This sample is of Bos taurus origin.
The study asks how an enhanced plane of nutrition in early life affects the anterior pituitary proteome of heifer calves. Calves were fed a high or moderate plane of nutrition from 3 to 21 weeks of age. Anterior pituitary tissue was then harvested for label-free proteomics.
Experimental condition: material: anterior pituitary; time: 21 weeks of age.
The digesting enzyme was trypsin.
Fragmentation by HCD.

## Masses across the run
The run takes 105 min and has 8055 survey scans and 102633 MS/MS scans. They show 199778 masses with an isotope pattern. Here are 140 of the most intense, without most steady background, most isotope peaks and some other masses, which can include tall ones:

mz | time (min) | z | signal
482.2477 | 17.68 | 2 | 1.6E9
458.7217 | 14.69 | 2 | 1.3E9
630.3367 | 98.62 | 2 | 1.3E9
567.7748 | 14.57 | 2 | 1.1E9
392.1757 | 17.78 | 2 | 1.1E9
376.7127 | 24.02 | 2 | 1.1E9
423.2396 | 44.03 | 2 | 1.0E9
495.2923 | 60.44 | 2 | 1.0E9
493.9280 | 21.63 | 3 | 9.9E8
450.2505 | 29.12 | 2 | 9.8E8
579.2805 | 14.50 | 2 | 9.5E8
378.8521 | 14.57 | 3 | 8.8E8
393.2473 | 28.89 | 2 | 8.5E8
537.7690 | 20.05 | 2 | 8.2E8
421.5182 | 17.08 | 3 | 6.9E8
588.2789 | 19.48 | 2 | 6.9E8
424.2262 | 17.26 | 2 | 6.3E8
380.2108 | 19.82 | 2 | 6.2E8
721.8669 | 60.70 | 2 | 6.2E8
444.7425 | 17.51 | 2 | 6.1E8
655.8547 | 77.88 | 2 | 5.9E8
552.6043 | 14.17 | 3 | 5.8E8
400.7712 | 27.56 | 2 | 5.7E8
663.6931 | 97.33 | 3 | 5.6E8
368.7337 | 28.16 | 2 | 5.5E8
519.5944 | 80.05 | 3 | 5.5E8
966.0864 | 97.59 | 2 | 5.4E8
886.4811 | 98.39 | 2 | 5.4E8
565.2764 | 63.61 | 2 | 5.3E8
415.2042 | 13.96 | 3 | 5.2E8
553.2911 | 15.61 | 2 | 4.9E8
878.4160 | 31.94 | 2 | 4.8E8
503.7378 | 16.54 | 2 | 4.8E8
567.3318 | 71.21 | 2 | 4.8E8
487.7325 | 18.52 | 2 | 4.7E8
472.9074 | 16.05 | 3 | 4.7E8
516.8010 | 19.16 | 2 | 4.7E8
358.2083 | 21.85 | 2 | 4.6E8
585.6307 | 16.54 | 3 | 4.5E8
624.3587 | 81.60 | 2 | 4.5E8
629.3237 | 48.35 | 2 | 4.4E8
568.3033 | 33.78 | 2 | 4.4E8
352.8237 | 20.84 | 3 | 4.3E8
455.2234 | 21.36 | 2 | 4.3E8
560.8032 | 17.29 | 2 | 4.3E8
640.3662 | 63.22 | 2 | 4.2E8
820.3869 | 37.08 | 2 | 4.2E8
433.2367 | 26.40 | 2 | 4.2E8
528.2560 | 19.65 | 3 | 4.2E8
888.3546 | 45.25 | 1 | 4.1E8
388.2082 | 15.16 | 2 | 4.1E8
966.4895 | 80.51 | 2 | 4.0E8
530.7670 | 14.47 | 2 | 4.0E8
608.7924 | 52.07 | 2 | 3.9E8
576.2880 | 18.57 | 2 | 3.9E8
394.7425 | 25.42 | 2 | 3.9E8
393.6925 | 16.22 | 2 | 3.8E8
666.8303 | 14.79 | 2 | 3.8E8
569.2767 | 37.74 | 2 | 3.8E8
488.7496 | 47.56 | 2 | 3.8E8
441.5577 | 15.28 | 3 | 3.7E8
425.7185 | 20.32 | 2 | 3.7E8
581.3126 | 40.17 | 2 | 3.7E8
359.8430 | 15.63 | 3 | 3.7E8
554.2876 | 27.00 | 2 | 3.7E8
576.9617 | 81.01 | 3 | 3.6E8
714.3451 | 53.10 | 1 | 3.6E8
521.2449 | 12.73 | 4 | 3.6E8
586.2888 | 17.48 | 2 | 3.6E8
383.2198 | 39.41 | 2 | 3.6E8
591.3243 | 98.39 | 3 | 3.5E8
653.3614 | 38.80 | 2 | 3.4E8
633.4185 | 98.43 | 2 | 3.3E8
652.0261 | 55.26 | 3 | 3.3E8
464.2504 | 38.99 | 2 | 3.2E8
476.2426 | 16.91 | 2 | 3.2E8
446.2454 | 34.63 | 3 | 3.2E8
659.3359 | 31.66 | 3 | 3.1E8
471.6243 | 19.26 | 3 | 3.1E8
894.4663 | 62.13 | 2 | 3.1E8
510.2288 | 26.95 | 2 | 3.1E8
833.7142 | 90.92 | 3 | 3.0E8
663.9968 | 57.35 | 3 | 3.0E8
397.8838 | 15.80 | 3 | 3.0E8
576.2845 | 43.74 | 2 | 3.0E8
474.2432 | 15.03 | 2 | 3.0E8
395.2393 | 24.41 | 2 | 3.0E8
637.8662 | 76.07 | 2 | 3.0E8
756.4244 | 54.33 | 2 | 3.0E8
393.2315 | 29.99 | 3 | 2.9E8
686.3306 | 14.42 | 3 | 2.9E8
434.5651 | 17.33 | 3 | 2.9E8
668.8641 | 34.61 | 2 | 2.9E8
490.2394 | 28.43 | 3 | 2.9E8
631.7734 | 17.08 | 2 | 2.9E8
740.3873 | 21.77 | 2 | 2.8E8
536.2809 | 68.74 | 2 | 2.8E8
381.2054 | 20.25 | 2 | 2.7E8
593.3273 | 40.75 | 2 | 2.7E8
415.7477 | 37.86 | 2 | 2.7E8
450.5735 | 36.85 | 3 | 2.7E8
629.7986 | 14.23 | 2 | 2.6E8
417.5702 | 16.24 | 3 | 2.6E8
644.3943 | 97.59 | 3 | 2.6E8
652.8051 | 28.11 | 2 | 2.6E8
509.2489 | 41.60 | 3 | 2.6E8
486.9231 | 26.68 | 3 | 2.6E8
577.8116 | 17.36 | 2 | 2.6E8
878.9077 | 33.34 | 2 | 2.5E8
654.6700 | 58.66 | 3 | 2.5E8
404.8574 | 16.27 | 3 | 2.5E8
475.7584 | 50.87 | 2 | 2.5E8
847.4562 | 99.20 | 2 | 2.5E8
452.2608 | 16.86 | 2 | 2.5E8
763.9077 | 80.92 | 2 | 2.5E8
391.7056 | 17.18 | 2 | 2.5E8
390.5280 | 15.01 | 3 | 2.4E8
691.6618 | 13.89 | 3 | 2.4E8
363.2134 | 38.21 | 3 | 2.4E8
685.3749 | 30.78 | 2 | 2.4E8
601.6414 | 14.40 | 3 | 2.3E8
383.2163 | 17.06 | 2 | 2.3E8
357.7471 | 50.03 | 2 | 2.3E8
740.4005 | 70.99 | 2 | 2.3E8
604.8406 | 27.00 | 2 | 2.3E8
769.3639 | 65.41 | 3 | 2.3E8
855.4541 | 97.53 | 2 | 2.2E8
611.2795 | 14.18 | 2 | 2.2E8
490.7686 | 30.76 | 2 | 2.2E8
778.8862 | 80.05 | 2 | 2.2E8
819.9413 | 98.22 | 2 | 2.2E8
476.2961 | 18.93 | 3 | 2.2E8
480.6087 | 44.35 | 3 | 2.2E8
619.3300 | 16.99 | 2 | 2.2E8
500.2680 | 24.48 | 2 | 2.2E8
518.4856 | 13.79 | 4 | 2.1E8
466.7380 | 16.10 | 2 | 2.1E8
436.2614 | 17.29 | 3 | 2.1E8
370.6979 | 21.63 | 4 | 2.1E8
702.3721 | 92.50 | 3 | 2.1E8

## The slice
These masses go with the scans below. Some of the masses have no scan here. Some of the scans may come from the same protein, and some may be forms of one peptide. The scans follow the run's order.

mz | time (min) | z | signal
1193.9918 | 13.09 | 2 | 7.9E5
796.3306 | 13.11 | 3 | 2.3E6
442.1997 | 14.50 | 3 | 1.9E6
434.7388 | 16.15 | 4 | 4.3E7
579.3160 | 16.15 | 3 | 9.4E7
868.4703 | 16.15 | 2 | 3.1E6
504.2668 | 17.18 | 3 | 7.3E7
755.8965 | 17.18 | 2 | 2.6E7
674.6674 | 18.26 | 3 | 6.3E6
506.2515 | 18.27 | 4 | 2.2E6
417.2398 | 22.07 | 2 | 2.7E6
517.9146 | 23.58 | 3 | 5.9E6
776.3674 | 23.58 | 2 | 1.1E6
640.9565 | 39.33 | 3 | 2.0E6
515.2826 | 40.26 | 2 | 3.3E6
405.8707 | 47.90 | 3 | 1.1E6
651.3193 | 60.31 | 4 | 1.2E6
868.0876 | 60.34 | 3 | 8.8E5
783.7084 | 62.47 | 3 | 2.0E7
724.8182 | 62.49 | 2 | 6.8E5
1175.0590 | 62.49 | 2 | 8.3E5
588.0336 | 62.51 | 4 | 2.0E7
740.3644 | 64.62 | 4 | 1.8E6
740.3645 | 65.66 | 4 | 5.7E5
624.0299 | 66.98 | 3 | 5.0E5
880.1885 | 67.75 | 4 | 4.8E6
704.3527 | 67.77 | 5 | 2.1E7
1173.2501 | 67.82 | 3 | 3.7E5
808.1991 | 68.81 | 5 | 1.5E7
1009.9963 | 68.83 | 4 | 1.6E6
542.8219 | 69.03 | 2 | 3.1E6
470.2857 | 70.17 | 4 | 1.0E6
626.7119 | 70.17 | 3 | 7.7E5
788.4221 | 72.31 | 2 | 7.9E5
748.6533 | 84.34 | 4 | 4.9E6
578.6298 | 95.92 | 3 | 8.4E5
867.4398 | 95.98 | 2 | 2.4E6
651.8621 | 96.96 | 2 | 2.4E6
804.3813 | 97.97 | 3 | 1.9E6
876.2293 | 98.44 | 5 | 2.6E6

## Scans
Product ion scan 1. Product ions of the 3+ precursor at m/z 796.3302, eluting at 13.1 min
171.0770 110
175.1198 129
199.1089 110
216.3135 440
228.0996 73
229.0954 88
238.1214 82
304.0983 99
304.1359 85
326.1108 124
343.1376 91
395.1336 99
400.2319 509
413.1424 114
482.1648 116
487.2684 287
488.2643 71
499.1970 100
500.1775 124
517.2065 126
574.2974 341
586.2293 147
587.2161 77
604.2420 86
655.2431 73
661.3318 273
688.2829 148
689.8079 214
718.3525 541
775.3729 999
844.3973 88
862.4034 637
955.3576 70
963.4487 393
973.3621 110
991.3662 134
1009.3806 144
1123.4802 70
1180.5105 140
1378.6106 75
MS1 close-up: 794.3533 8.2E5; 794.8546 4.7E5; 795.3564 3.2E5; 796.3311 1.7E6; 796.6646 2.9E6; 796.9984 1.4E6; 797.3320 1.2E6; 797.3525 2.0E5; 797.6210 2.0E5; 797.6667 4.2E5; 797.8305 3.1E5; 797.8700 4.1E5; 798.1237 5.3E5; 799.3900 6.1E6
Leading candidate: GGGGNSSSSSSGSPTGC(cam)TSGGSSSPGAR
Confidence in the match: 99%
Peak identities: {"y9+": 775.37, "y10+": 862.40, "y8+": 718.35, "y4+": 400.23, "y11+": 963.45, "y6+": 574.30, "y5+": 487.27, "y7+": 661.33, "y15++": 689.81, "b8-H2O+": 586.23, "b13+": 1009.38, "y13+": 1180.51, "b13-H2O+": 991.37, "y1+": 175.12, "b7+": 517.21, "b5-NH3+": 326.11, "b7-NH3+": 500.18, "b6-NH3+": 413.14, "int PT": 199.11, "b7-H2O+": 499.20, "b5+": 343.14, "b4+": 229.10, "y10-H2O+": 844.40, "b8+": 604.24, "b8-NH3+": 587.22, "y15+": 1378.61, "y12+": 1123.48}

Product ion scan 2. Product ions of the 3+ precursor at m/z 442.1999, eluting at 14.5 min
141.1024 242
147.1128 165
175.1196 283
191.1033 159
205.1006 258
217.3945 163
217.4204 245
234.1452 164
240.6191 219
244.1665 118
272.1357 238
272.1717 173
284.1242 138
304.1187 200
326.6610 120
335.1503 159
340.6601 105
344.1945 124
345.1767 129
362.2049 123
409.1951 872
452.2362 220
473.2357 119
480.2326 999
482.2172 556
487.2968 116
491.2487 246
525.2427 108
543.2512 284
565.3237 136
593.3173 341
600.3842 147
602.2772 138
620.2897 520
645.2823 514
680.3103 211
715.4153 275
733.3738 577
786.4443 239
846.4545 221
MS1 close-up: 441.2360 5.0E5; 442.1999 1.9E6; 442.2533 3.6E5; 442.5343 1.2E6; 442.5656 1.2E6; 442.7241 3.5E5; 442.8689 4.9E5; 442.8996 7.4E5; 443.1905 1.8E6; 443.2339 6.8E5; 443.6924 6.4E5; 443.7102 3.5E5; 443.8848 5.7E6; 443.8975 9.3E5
Leading candidate: QREEHYFC(cam)R
Confidence in the match: 99%
Peak identities: {"y3+": 482.22, "y4+": 645.28, "b4+": 543.25, "y1+": 175.12, "b5+": 680.31, "y2+": 335.15, "b4-H2O+": 525.24, "b5++": 340.66}
Apparently also in the isolation window: RDHALLEEQSK, charge 3, m/z 442.57; its peaks: y1+ 147.11, y2+ 234.15, b2+ 272.14, y3+ 362.20, b3+ 409.20, b4+ 480.23, y4+ 491.25, b5+ 593.32, y5+ 620.29, y6+ 733.37, y7+ 846.45

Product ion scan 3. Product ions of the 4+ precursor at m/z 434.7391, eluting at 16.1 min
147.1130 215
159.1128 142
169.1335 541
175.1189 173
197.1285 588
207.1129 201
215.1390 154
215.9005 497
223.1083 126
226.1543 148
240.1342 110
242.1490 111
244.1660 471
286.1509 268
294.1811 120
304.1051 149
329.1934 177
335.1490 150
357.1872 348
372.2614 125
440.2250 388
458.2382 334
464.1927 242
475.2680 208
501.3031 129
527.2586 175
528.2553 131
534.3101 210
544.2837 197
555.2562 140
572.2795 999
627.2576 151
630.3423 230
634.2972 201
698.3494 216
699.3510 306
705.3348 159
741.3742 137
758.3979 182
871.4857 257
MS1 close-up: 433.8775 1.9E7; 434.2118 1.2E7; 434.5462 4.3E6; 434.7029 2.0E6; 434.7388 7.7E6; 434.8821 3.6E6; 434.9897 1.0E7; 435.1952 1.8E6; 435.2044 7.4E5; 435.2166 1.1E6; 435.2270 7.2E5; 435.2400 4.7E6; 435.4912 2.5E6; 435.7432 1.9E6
Leading candidate: REATNPPVIQEEKPK
Confidence in the match: 99%
Peak identities: {"b5+": 572.28, "int PV": 197.13, "int PV-CO": 169.13, "y2+": 244.17, "b4-H2O+": 440.23, "b3+": 357.19, "b4+": 458.24, "b2+": 286.15, "y7+": 871.49, "y5+": 630.34, "y1+": 147.11, "y9++": 534.31, "a5+": 544.28, "y6+": 758.40, "a3+": 329.19, "y2-H2O+": 226.15, "b5-NH3+": 555.26, "y6-NH3+": 741.37, "y4+": 501.30, "y3+": 372.26, "int PPV": 294.18, "y4-H2O++": 242.15}

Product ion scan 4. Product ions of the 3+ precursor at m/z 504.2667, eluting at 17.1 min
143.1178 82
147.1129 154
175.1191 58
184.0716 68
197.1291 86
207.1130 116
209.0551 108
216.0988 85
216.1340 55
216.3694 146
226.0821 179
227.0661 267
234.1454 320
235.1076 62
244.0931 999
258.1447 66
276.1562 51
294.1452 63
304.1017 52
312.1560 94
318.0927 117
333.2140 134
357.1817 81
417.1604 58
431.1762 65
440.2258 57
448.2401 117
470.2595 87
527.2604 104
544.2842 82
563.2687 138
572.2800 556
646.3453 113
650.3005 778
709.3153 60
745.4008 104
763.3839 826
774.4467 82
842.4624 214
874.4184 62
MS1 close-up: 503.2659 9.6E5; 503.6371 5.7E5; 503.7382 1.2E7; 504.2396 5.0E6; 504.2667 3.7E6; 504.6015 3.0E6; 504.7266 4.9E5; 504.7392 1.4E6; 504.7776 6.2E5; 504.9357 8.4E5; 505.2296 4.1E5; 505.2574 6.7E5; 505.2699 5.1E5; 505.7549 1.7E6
Against scan 3, the neutral mass is about 225.15 Da lighter. Shared peaks include that scan's b3+, b5+ and y1+. Moved by the same mass: scan 3's y4+ to 276.16 (y2+ here), y7+ to 646.35 (y5+ here).
Leading candidate: REATNPPVIQEEK
Confidence in the match: 99%
Peak identities: {"b5+": 572.28, "y7+": 842.46, "y1+": 147.11, "y5+": 646.35, "y6+": 745.40, "y8++": 470.26, "a5+": 544.28, "b3+": 357.18, "y2-H2O+": 258.14, "b4-H2O+": 440.23, "y2+": 276.16}

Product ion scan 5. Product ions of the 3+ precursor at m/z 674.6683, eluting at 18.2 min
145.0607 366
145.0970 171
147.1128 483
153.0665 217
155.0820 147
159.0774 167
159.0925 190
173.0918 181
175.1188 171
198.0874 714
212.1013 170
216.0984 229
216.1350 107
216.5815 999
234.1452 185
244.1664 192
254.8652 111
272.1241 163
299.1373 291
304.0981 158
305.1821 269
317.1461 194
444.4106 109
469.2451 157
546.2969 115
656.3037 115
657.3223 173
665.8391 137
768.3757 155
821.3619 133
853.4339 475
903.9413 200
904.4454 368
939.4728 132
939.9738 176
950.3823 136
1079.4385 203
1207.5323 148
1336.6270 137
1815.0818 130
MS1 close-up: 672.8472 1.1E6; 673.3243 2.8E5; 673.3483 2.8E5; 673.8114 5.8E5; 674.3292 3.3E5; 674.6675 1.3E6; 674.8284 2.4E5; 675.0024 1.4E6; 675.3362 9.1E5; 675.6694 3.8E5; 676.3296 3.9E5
Leading candidate: GSATGLSLKKEEEEEEASK
Confidence in the match: 99%
Peak identities: {"b3-H2O+": 198.09, "y1+": 147.11, "y15++": 853.43, "b2+": 145.06, "b4-H2O+": 299.14, "y3+": 305.18, "b3+": 216.10, "y9+": 1079.44, "b4+": 317.15, "y2+": 234.15, "int AT": 173.09, "y17++ 13C": 939.97, "int AT-CO": 145.10, "int SA": 159.08, "b6-H2O+": 469.25, "y13++": 768.38, "y10+": 1207.53, "int AT-H2O": 155.08, "b13++": 665.84, "y17++": 939.47, "y2-H2O+": 216.14}

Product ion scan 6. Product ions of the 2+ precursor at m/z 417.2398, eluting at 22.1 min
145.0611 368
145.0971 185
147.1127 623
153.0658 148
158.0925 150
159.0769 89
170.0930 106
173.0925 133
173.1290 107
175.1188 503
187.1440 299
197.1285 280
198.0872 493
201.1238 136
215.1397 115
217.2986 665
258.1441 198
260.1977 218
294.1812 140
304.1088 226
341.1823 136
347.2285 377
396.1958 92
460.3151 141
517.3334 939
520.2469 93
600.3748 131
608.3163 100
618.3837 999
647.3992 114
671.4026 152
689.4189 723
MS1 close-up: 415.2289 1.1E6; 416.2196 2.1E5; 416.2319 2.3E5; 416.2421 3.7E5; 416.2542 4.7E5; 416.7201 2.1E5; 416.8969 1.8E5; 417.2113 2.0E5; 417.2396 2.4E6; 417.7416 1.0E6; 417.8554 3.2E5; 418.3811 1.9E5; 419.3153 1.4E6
Leading candidate: GSATGLSLK
Confidence in the match: 99%
Peak identities: {"y6+": 618.38, "y5+": 517.33, "y7+": 689.42, "y1+": 147.11, "b3-H2O+": 198.09, "y3+": 347.23, "b2+": 145.06, "y2+": 260.20, "int GLS": 258.14, "int AT-CO": 145.10, "y7-H2O+": 671.40, "y4+": 460.32, "int LS": 201.12, "int AT": 173.09, "y6-H2O+": 600.37, "int LS-CO": 173.13, "int SA": 159.08}

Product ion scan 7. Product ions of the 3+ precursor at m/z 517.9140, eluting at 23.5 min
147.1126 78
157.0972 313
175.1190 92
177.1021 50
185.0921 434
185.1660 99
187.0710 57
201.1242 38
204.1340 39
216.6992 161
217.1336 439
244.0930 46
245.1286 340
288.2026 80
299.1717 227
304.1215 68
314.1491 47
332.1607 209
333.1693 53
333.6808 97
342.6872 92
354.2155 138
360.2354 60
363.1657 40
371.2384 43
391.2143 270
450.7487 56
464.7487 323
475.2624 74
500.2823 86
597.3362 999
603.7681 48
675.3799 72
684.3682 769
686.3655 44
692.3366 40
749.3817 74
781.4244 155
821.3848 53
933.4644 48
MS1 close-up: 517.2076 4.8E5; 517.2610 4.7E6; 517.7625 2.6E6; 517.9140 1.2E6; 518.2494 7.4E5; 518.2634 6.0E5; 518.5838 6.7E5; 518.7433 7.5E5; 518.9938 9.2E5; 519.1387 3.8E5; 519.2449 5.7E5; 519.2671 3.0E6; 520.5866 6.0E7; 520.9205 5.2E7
Leading candidate: VGEGFEEETVDGRK
Confidence in the match: 90%
Peak identities: {"b2+": 157.10, "y1+": 147.11, "y4+": 475.26, "y6+": 675.38, "y3+": 360.24, "y8+": 933.46}

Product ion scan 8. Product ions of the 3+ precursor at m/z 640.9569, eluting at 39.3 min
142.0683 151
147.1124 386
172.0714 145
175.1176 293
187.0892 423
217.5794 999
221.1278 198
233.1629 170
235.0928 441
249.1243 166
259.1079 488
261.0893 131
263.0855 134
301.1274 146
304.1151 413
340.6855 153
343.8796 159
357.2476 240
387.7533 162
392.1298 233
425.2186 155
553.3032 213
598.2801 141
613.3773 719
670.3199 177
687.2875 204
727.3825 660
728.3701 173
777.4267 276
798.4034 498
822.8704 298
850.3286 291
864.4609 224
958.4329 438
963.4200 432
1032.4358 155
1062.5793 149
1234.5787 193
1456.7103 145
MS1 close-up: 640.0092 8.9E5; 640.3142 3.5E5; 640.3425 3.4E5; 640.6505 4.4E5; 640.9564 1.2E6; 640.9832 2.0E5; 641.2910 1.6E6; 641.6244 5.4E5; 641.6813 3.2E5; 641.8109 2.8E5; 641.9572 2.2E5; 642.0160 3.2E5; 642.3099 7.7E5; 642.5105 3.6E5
Leading candidate: (ac)-SFGSEHYLC(cam)ASSSYRK
Confidence in the match: 99%
Peak identities: {"y7+": 798.40, "b2-H2O+": 259.11, "y8+": 958.43, "b8+": 963.42, "y1+": 147.11, "y14++": 822.87, "b7+": 850.33, "y4+": 553.30, "y10+": 1234.58, "a2+": 249.12}

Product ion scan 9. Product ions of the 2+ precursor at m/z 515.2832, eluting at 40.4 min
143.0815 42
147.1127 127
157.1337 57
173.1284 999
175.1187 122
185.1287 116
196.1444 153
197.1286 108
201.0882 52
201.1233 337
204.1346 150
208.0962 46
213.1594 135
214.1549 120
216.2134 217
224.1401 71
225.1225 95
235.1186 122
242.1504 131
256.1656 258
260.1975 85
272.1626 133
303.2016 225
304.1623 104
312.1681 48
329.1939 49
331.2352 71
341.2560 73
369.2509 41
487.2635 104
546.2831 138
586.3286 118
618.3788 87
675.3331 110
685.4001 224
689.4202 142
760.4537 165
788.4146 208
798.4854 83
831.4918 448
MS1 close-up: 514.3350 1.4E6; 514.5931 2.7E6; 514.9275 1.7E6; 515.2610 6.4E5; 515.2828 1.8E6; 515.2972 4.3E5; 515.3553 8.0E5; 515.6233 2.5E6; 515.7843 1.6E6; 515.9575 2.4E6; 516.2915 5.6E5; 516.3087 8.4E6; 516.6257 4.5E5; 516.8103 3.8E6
Leading candidate: QILELEER
Confidence in the match: 90%
Peak identities: {"y6+": 788.41, "y4+": 546.28, "b2+": 242.15, "y1+": 175.12, "a2+": 214.15, "y5+": 675.33, "y2+": 304.16, "b2-NH3+": 225.12, "b2-H2O+": 224.14}
Apparently also in the isolation window: LQAEAPHIVVGTPGR, charge 3, m/z 515.62; its peaks: y3+ 329.19, y5+ 487.26, y6+ 586.33, y7+ 685.40, y8+ 798.49

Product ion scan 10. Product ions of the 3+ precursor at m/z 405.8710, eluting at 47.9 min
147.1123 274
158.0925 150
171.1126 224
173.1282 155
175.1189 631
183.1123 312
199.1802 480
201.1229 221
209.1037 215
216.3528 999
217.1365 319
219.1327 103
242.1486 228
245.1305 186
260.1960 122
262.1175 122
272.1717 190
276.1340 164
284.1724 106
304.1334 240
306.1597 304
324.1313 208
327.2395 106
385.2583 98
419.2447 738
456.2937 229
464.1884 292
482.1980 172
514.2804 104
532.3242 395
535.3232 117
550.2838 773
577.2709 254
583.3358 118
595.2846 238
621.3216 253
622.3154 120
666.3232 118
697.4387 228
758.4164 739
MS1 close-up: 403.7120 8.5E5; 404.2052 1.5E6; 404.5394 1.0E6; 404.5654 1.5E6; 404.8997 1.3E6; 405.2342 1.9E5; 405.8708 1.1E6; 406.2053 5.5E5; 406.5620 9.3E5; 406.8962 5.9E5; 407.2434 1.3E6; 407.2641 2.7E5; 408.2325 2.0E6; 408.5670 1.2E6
Leading candidate: AHDASLAMLMR
Confidence in the match: 99%
Peak identities: {"y4+": 550.28, "y3+": 419.24, "y1+": 175.12, "y2+": 306.16, "b5-H2O+": 464.19, "b6-H2O+": 577.27, "y5+": 621.32, "b6+": 595.28, "b2+": 209.10, "b3+": 324.13, "b5+": 482.20, "y1-NH3+": 158.09, "b7+": 666.32}

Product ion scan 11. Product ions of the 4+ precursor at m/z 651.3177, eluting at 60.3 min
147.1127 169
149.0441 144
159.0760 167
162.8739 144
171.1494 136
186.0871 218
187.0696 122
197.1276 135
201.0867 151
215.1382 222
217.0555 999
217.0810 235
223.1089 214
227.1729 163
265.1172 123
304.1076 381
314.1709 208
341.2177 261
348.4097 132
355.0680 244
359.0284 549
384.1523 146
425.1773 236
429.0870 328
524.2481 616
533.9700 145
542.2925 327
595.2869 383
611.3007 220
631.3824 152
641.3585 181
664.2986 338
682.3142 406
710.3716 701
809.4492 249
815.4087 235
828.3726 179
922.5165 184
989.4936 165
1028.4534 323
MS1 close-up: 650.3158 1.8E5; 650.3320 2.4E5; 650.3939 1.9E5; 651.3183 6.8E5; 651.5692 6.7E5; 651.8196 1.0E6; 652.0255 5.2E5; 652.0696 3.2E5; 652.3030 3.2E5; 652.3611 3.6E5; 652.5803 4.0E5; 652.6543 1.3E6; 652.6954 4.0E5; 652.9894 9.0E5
Leading candidate: HSAEVASYQDNIGQLENDLRNTK
Confidence in the match: 90%
Peak identities: {"b5+": 524.25, "b7+": 682.31, "b6+": 595.29, "b7-H2O+": 664.30, "b4+": 425.18, "y14++": 815.41, "y1+": 147.11, "y8+": 989.49, "y5+": 631.38}

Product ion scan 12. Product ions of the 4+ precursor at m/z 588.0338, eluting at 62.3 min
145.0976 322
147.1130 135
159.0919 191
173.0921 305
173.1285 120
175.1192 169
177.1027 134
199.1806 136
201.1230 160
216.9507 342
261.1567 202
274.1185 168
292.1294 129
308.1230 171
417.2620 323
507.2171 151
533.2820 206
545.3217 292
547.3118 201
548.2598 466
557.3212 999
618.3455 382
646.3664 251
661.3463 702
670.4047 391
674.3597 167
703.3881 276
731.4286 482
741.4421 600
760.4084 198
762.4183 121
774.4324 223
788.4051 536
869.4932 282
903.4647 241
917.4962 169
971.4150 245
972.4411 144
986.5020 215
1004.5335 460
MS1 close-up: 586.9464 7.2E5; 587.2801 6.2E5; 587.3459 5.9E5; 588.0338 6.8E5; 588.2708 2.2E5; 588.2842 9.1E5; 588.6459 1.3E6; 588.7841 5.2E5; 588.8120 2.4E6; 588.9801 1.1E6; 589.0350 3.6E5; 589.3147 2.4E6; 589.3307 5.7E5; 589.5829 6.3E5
Leading candidate: RFIQENIFGIC(cam)PHMTEDNK
Confidence in the match: 90%
Peak identities: {"b6+": 788.41, "b3+": 417.26, "b4+": 545.32, "y8+": 971.42, "y2+": 261.16, "a6+": 760.41, "b5+": 674.36, "y1+": 147.11, "y7+++": 292.13}
Apparently also in the isolation window: RYNVLGAETVLNQMR, charge 3, m/z 588.65; its peaks: y1+ 175.12, b4+ 533.28, y4+ 548.26, b5+ 646.37, y5+ 661.35, b6+ 703.39, b8+ 903.46

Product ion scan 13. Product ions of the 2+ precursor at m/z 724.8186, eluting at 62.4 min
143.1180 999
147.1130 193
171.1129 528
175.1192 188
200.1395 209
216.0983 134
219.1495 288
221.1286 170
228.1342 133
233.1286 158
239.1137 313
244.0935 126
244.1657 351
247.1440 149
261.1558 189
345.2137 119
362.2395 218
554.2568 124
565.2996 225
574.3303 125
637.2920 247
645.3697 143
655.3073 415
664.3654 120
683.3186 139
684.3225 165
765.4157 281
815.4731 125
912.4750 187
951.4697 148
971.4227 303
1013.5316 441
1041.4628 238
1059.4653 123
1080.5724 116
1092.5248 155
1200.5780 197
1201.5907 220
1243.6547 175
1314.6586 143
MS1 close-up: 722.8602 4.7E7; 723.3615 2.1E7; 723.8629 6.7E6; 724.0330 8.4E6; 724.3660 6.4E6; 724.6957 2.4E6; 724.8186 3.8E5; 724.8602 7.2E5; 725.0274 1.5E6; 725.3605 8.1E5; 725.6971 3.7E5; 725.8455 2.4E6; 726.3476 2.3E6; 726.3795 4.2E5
Compared with scan 12, the neutral mass is about 900.48 Da lighter. The two peak together, so the shorter may have broken off the longer in the ion source. Shared peaks include scan 12's y1+, y2+ and y8+.
Leading candidate: FGIC(cam)PHMTEDNK
Confidence in the match: 50%
Next best: something else (confidence 50%)
Peak identities: {"y8+": 971.42, "y1+": 147.11, "y2+": 261.16}

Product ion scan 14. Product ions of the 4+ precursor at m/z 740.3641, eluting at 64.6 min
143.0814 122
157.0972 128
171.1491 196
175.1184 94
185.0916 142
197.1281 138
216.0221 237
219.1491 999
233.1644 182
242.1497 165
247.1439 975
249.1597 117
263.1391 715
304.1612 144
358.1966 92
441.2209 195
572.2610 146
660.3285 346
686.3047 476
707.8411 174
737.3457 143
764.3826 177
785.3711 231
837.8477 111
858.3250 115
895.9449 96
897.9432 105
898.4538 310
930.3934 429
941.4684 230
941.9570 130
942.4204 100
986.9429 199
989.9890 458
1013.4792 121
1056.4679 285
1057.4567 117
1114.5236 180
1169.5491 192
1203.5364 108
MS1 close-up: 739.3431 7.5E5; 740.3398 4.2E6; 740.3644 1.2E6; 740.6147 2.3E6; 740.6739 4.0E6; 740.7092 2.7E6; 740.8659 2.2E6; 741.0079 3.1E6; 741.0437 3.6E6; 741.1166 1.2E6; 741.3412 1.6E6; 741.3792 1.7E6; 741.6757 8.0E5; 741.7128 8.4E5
Leading candidate: VVGGREN(deam)GGDNLPSPTGSGDRPLPDHIPF
Confidence in the match: 50%
Next best: something else (confidence 50%)
Peak identities: {"y2+": 263.14, "b11+": 1056.47, "a2+": 171.15, "b12+": 1169.55, "y22-H2O++": 1114.52, "b10+": 942.42}

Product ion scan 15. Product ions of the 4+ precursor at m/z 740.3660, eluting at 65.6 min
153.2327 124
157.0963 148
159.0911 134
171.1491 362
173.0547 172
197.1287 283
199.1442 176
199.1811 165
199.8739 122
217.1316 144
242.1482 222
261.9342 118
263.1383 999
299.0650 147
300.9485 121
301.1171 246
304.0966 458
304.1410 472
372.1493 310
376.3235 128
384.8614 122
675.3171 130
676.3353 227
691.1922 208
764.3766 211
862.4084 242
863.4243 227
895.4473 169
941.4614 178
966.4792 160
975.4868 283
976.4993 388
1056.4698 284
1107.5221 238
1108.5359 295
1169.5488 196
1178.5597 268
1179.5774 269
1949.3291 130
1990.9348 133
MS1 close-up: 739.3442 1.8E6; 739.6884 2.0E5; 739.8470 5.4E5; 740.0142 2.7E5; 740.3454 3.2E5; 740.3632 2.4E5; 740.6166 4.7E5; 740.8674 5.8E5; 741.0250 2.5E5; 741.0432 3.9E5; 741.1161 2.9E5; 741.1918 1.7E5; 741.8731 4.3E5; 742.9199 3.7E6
Leading candidate: VVGGREN(deam)GGDNLPSPTGSGDRPLPDHIPF
Confidence in the match: 45%
Next best: VVGGRENGGDN(deam)LPSPTGSGDRPLPDHIPF (confidence 10%); something else (confidence 45%)
The site of the modification is ambiguous.
Peak identities (best match): {"y2+": 263.14, "a2+": 171.15, "b23-H2O++": 1108.54, "b11+": 1056.47, "b12+": 1169.55, "b2+": 199.14, "y17++": 895.45, "b21+++": 675.32}

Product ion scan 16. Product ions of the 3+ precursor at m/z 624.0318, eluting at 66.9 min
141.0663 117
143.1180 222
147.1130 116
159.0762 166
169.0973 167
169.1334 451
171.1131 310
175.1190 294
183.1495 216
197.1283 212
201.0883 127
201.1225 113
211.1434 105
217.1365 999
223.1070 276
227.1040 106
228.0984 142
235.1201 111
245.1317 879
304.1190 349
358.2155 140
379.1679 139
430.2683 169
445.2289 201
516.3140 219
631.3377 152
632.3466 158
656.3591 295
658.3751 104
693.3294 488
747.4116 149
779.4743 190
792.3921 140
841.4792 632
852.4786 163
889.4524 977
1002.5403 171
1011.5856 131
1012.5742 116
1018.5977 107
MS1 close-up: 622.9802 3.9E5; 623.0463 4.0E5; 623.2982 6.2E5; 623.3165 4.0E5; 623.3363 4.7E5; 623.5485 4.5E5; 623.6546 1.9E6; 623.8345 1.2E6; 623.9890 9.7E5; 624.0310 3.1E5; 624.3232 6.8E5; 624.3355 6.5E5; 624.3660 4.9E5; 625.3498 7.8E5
Leading candidate: GLRPLELPAAPVPEPVSK
Confidence in the match: 90%
Peak identities: {"y16-H2O++": 841.48, "b2+": 171.11, "y6+": 656.36, "a2+": 143.12, "b7+": 779.47, "y4+": 430.27, "y8+": 852.48, "y1+": 147.11, "b10+": 1018.60, "y13-H2O++": 658.38}

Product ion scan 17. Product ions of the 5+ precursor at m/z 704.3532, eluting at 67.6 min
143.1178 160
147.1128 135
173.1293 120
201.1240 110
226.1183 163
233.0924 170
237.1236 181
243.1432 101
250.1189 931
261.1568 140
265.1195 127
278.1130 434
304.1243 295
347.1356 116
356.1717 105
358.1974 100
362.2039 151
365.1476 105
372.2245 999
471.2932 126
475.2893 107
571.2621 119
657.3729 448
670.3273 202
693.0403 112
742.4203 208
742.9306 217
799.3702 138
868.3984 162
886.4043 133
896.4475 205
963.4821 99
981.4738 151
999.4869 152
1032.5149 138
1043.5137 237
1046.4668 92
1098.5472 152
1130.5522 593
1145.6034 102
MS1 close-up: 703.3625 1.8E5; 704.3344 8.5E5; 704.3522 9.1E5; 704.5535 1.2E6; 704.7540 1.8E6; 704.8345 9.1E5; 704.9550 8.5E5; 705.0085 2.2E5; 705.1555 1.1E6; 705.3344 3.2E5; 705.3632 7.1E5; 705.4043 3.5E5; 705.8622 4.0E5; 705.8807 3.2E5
Leading candidate: FAHTNVESLVNKYDDDGEGITLFRPSHLTNK
Confidence in the match: 90%
Peak identities: {"y11++": 657.37, "y13++": 742.42, "b6+": 670.33, "b8-H2O+": 868.40, "b9+": 999.49, "b10+": 1098.55, "y3+": 362.20, "b9-H2O+": 981.47, "y2+": 261.16, "b7+": 799.37, "y1+": 147.11, "b8+": 886.40, "b5+": 571.26, "y4+": 475.29, "b3+": 356.17, "y2-H2O+": 243.14, "b19++": 1046.47}

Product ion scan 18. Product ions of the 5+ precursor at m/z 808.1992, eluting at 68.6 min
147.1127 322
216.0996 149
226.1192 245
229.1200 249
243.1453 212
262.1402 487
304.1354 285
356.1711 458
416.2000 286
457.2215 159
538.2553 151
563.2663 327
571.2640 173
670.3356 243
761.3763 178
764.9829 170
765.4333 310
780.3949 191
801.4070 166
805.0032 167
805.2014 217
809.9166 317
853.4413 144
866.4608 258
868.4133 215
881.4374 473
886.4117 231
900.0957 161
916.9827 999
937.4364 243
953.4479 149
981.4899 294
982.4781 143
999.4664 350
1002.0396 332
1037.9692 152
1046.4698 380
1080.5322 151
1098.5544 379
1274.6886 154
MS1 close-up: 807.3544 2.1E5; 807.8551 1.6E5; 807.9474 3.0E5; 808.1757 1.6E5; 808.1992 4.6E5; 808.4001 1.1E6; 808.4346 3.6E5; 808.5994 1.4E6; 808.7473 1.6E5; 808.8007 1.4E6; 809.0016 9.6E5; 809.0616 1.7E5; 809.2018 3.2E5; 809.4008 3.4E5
Against scan 17, this peptide measures about 519.23 Da heavier. Shared peaks include that scan's b3+, b5+, b6+, b8+, b10+, b19++ and y1+. Shifted by that mass, divided by the ion's charge: that scan's y2+ to 780.39 (y6+ here), y3+ to 881.44 (y7+ here), y11++ to 916.98 (y15++ here), y13++ to 1002.04 (y17++ here).
Leading candidate: FAHTNVESLVNKYDDDGEGITLFRPSHLTNKFEDK
Confidence in the match: 99%
Peak identities: {"y15++": 916.98, "y2+": 262.14, "y7+": 881.44, "b3+": 356.17, "b19++": 1046.47, "b10+": 1098.55, "y17++": 1002.04, "y1+": 147.11, "y13++": 809.92, "b9-H2O+": 981.49, "y14++": 866.46, "int VE": 229.12, "b6+": 670.34, "b8+": 886.41, "int NK": 243.15, "y6+": 780.39, "b5+": 571.26, "y13-NH3++": 801.41, "b4+": 457.22, "b19-NH3++": 1037.97, "b10-H2O+": 1080.53, "y4+": 538.26, "b17++": 953.45, "int TN": 216.10, "b9-NH3+": 982.48}

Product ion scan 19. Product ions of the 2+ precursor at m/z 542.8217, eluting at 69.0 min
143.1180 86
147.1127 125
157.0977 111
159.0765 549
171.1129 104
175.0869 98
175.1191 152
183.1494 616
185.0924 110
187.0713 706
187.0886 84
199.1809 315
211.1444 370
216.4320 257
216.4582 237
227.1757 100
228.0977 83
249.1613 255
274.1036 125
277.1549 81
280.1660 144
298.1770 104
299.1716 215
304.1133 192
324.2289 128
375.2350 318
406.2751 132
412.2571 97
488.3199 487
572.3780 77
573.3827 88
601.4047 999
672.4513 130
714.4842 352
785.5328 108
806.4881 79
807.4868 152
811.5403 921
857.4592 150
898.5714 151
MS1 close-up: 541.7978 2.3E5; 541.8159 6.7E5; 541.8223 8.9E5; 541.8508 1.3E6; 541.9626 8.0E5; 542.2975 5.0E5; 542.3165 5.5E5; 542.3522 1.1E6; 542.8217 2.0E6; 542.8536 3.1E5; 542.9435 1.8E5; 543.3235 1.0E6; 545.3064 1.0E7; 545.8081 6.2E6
Leading candidate: SPADIVKNLK
Confidence in the match: 45%
Next best: something else (confidence 55%)
Peak identities: {"y5+": 601.40, "y6+": 714.48, "y1+": 147.11, "a2+": 157.10, "b2+": 185.09}

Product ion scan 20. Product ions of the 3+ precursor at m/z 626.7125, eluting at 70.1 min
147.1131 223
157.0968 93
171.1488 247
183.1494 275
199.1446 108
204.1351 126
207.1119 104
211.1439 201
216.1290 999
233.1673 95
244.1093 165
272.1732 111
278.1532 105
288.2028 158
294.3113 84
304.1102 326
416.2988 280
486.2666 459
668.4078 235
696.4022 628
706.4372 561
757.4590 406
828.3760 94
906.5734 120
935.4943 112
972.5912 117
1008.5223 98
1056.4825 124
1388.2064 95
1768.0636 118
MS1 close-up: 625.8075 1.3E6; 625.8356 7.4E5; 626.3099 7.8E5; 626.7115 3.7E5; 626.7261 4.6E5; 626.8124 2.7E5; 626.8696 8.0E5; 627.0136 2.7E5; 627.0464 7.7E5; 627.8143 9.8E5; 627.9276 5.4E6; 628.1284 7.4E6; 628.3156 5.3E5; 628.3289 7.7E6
Leading candidate: DRTIPIPISKPPVFIGK
Confidence in the match: 90%
Peak identities: {"b6+": 696.40, "b4+": 486.27, "y7+": 757.46, "a6+": 668.41, "y1+": 147.11, "y2+": 204.14, "y9+": 972.59}

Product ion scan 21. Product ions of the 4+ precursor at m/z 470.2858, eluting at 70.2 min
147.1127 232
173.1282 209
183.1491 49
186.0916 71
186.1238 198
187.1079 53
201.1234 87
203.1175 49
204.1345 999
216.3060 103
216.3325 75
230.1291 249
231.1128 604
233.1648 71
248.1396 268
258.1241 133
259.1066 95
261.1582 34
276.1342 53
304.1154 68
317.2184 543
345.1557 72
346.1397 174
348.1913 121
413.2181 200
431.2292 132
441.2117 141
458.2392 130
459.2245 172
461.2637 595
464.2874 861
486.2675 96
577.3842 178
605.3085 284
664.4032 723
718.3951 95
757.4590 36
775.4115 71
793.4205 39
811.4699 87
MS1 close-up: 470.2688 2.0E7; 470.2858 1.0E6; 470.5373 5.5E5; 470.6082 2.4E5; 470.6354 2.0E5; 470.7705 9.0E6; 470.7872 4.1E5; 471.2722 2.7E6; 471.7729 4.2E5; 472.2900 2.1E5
The same neutral mass as scan 20, in a different charge state and at about the same time. Recurring here: scan 20's b4+, y1+, y2+ and y7+.
Leading candidate: DRTIPIPISKPPVFIGK
Confidence in the match: 90%
Peak identities: {"y2+": 204.13, "y4+": 464.29, "y3+": 317.22, "y1+": 147.11, "y2-H2O+": 186.12, "b4+": 486.27, "y2-NH3+": 187.11, "y7+": 757.46}

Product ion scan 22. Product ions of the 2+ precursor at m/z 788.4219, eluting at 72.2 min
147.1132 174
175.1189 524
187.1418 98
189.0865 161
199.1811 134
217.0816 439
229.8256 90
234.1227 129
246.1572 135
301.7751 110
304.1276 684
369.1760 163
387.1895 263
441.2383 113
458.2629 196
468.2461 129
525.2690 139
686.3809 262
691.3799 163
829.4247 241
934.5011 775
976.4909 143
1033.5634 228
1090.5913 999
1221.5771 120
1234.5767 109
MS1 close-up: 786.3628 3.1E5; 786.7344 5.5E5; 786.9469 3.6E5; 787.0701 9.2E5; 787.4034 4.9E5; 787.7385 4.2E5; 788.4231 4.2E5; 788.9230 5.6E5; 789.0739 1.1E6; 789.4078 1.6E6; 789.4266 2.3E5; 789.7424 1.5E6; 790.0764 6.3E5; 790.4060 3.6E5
Leading candidate: SELGVGVFTPTIEAR
Confidence in the match: 99%
Peak identities: {"y10+": 1090.59, "y8+": 934.50, "y1+": 175.12, "b2+": 217.08, "b4+": 387.19, "y6+": 686.38, "y9+": 1033.56, "b4-H2O+": 369.18, "a2+": 189.09, "b6-H2O+": 525.27, "y2+": 246.16, "b5-H2O+": 468.25, "int PTIE": 441.24}

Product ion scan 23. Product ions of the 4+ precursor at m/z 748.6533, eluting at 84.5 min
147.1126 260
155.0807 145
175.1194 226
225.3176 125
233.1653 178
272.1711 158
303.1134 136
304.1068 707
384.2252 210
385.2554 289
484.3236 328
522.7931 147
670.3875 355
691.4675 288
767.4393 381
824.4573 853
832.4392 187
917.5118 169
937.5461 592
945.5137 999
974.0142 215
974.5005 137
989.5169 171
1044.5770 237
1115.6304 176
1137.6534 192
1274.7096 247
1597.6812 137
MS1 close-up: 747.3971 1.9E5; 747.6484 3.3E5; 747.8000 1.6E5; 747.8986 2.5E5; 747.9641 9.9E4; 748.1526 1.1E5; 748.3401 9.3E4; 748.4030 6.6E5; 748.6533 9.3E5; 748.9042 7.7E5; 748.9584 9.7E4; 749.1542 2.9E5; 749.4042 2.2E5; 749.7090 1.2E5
Leading candidate: LGTVRPSSFVANMNEIHTVLGPGEVLPR at M+1
Confidence in the match: 90%
Peak identities: {"b9+": 945.51, "y8+": 824.46, "y9+": 937.55, "y7+": 767.44, "y6+": 670.39, "y4+": 484.32, "y3+": 385.26, "y12+": 1274.71, "b10+": 1044.58, "y1+": 175.12, "y18++": 974.01, "y7++": 384.23, "y11+": 1137.65, "b11+": 1115.63, "y2+": 272.17, "b10++": 522.79, "int GP": 155.08}

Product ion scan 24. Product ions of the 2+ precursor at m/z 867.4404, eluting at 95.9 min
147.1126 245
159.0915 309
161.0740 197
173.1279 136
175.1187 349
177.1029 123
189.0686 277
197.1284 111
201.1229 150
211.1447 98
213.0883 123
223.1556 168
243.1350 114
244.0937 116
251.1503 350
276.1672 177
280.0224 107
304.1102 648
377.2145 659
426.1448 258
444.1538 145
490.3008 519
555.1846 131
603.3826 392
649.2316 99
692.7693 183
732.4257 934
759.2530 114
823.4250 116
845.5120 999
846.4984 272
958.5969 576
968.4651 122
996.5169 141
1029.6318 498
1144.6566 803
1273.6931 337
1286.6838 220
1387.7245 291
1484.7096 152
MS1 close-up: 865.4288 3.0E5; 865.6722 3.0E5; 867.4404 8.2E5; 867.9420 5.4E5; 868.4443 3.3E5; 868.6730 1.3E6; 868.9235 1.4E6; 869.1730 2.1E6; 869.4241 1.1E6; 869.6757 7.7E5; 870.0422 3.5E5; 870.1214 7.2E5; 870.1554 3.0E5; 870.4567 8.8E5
Leading candidate: GMGTNEDALIEILTTR
Confidence in the match: 99%
Peak identities: {"y7+": 845.51, "y6+": 732.43, "y10+": 1144.66, "y3+": 377.21, "y8+": 958.60, "y4+": 490.30, "y9+": 1029.63, "y5+": 603.38, "y1+": 175.12, "y11+": 1273.69, "y12+": 1387.72, "b2+": 189.07, "a2+": 161.07, "y2+": 276.17, "b5-NH3+": 444.15, "int NE": 244.09, "b8-NH3+": 759.25, "int IE": 243.14}

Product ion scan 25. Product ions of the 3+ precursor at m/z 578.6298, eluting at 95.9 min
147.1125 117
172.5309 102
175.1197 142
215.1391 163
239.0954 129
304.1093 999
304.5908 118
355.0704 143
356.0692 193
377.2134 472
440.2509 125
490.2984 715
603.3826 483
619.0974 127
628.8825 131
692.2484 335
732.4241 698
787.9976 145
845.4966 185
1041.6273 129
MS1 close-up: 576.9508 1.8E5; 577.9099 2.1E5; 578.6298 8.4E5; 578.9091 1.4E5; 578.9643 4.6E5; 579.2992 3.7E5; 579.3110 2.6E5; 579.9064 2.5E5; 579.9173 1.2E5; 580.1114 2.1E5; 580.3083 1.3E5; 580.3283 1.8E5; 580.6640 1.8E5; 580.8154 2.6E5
Same neutral mass as scan 24, at another charge and at about the same time. The peaks in common include scan 24's y1+, y3+, y4+, y5+ and y6+.
Leading candidate: GMGTNEDALIEILTTR
Confidence in the match: 90%
Peak identities: {"y4+": 490.30, "y6+": 732.42, "y5+": 603.38, "y3+": 377.21, "int LT": 215.14, "y1+": 175.12}

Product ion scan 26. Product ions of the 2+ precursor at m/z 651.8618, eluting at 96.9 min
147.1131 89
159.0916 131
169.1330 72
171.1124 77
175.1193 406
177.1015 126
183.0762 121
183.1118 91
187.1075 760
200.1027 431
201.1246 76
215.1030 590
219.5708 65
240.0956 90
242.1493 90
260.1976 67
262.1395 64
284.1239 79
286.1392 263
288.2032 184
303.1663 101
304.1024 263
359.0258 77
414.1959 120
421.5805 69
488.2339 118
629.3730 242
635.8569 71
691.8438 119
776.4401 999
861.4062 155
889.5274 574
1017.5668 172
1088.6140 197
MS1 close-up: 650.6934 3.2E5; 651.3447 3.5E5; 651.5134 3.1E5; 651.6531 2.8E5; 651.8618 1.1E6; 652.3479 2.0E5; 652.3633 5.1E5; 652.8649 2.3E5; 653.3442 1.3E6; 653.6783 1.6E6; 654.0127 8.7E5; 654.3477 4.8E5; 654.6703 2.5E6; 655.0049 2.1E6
Leading candidate: DVAQIFNNILR
Confidence in the match: 99%
Peak identities: {"y6+": 776.44, "a2+": 187.11, "b2+": 215.10, "y7+": 889.53, "int AQ": 200.10, "y1+": 175.12, "b3+": 286.14, "y5+": 629.37, "y9+": 1088.61, "y2+": 288.20, "y8+": 1017.57, "b4+": 414.20, "int QI": 242.15, "int VA": 171.11}

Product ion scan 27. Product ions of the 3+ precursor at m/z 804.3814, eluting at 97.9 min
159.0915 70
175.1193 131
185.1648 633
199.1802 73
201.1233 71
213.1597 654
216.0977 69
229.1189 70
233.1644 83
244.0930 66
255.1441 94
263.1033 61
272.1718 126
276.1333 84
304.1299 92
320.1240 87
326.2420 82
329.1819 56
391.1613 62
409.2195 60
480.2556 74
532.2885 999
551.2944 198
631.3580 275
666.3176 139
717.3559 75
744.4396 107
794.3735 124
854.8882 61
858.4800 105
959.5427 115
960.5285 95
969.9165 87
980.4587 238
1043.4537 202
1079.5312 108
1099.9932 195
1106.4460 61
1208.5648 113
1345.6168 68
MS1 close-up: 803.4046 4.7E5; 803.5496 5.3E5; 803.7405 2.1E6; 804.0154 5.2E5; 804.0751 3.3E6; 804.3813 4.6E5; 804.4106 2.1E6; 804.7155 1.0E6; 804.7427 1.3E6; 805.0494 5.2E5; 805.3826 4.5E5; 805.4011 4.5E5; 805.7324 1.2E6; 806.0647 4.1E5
Leading candidate: VLIFDDSFEHEVWQDAASFR
Confidence in the match: 99%
Peak identities: {"b2+": 213.16, "a2+": 185.16, "y8+": 980.46, "y17++": 1043.45, "y5+": 551.29, "y18++": 1099.99, "y6+": 666.32, "y1+": 175.12, "y7+": 794.37, "y10+": 1208.56, "y9+": 1079.53, "y16++": 969.92, "b3+": 326.24, "y4+": 480.26, "int EV-CO": 201.12, "int EV": 229.12, "Imm-W": 159.09, "int QD-CO": 216.10, "y11+": 1345.62, "int QD": 244.09, "y14++": 854.89, "y3+": 409.22}
Apparently also in the isolation window: FDGALNVDLTEFQTNLVPYPR, charge 3, m/z 803.74; its peaks: b2+ 263.10, y2+ 272.17, b3+ 320.12, b4+ 391.16, y4+ 532.29, y5+ 631.36, b7+ 717.36, y6+ 744.44, y7+ 858.48

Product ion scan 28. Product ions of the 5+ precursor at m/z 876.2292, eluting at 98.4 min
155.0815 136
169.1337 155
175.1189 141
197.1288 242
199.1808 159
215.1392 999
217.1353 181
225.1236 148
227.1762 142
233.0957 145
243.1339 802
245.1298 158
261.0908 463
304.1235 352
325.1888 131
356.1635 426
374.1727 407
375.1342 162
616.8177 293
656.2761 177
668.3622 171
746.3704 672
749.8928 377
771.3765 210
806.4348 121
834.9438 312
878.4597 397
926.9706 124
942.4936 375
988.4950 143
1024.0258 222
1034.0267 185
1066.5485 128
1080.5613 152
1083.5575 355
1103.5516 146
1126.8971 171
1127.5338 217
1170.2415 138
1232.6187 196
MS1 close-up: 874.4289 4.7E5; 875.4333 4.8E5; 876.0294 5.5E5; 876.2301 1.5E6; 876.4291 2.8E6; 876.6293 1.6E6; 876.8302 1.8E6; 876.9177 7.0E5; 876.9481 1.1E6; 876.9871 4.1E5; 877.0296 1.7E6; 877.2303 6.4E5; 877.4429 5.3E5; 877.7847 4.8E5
Leading candidate: ELMENGPVQALMEVHEDFFLYQSGIYSHTPVSLGRPER at M+1
Confidence in the match: 90%
Peak identities: {"a2+": 215.14, "b2+": 243.13, "int ME": 261.09, "b3-H2O+": 356.16, "b3+": 374.17, "y16++": 878.46, "y13++": 749.89, "y17++": 942.49, "y15++": 834.94, "int PV": 197.13, "y18++": 1024.03, "int LM-CO": 217.14, "b6-H2O+": 656.28, "y12++": 668.36, "y29+++": 1126.90, "int MEN": 375.13, "int LM": 245.13, "int PV-CO": 169.13, "y19++": 1080.56, "b2-H2O+": 225.12, "int ME-CO": 233.10, "y1+": 175.12, "int GP": 155.08, "int PVQ": 325.19, "y14++": 806.43}

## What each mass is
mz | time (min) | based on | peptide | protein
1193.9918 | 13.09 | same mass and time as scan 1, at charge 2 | GGGGNSSSSSSGSPTGC(cam)TSGGSSSPGAR | ASPH
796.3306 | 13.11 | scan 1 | GGGGNSSSSSSGSPTGC(cam)TSGGSSSPGAR | ASPH
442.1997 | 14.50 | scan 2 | QREEHYFC(cam)R | MACROD1
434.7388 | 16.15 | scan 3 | REATNPPVIQEEKPK | PDIA3
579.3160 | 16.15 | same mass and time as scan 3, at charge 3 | REATNPPVIQEEKPK | PDIA3
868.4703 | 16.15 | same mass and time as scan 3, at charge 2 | REATNPPVIQEEKPK | PDIA3
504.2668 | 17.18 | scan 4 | REATNPPVIQEEK | PDIA3
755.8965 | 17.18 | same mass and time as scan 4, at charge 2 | REATNPPVIQEEK | PDIA3
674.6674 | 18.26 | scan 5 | GSATGLSLKKEEEEEEASK | INA
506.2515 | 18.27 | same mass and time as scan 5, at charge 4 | GSATGLSLKKEEEEEEASK | INA
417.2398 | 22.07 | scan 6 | GSATGLSLK | INA
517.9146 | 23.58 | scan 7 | VGEGFEEETVDGRK | CRABP1
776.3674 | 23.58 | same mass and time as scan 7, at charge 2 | VGEGFEEETVDGRK | CRABP1
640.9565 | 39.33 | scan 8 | (ac)-SFGSEHYLC(cam)ASSSYRK | INA
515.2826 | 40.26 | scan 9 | QILELEER | INA
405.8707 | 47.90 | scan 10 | AHDASLAMLMR | EIF2B3
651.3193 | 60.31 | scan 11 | HSAEVASYQDNIGQLENDLRNTK | INA
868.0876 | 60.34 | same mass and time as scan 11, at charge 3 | HSAEVASYQDNIGQLENDLRNTK | INA
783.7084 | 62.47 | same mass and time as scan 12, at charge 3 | RFIQENIFGIC(cam)PHMTEDNK | PDIA3
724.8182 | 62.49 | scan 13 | FGIC(cam)PHMTEDNK (uncertain) | PDIA3, if the peptide is right
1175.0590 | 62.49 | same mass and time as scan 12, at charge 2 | RFIQENIFGIC(cam)PHMTEDNK | PDIA3
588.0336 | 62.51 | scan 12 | RFIQENIFGIC(cam)PHMTEDNK | PDIA3
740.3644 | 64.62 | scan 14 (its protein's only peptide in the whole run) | VVGGREN(deam)GGDNLPSPTGSGDRPLPDHIPF (only a guess) | TPD52L2, if the peptide is right (rests on one peptide)
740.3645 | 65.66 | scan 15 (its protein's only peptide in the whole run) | VVGGREN(deam)GGDNLPSPTGSGDRPLPDHIPF (only a guess) | TPD52L2, if the peptide is right (rests on one peptide)
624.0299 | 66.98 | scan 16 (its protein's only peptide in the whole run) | GLRPLELPAAPVPEPVSK | SPINDOC (rests on one peptide)
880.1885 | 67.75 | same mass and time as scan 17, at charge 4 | FAHTNVESLVNKYDDDGEGITLFRPSHLTNK | PDIA3
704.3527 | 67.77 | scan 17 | FAHTNVESLVNKYDDDGEGITLFRPSHLTNK | PDIA3
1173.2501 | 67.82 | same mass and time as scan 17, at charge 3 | FAHTNVESLVNKYDDDGEGITLFRPSHLTNK | PDIA3
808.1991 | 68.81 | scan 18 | FAHTNVESLVNKYDDDGEGITLFRPSHLTNKFEDK | PDIA3
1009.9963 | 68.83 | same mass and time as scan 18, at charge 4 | FAHTNVESLVNKYDDDGEGITLFRPSHLTNKFEDK | PDIA3
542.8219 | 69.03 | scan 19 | SPADIVKNLK (only a guess) | CAB39, if the peptide is right
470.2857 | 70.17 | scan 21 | DRTIPIPISKPPVFIGK | DBT
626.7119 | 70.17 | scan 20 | DRTIPIPISKPPVFIGK | DBT
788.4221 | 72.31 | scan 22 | SELGVGVFTPTIEAR | PTPRF
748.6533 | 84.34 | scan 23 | LGTVRPSSFVANMNEIHTVLGPGEVLPR at M+1 | TINAGL1
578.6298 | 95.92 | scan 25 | GMGTNEDALIEILTTR | ANXA3
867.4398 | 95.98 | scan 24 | GMGTNEDALIEILTTR | ANXA3
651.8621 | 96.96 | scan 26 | DVAQIFNNILR | CAB39
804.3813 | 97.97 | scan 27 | VLIFDDSFEHEVWQDAASFR | ASPH
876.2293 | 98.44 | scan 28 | ELMENGPVQALMEVHEDFFLYQSGIYSHTPVSLGRPER at M+1 | TINAGL1

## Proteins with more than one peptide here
- Scans 1 and 27: 2 peptides of Aspartyl/asparaginyl beta-hydroxylase (ASPH, Q28056). These scans cover residues 9-36 and 712-731 of its 754 residues.
- Scans 3, 4, 12, 17 and 18: 5 peptides of Protein disulfide-isomerase A3 (PDIA3, P38657). These scans cover residues 184-218, 234-252 and 482-496 of its 505 residues. Scan 13 may belong here too.
- Scans 5, 6, 8, 9 and 11: 5 peptides of Alpha-internexin (INA, Q08DH7). These scans cover residues 2-17, 339-369 and 439-457 of its 499 residues.
- Scans 23 and 28: 2 peptides of Tubulointerstitial nephritis antigen like 1 (TINAGL1, E1B9H1). These scans cover residues 361-388 and 539-576 of its 650 residues.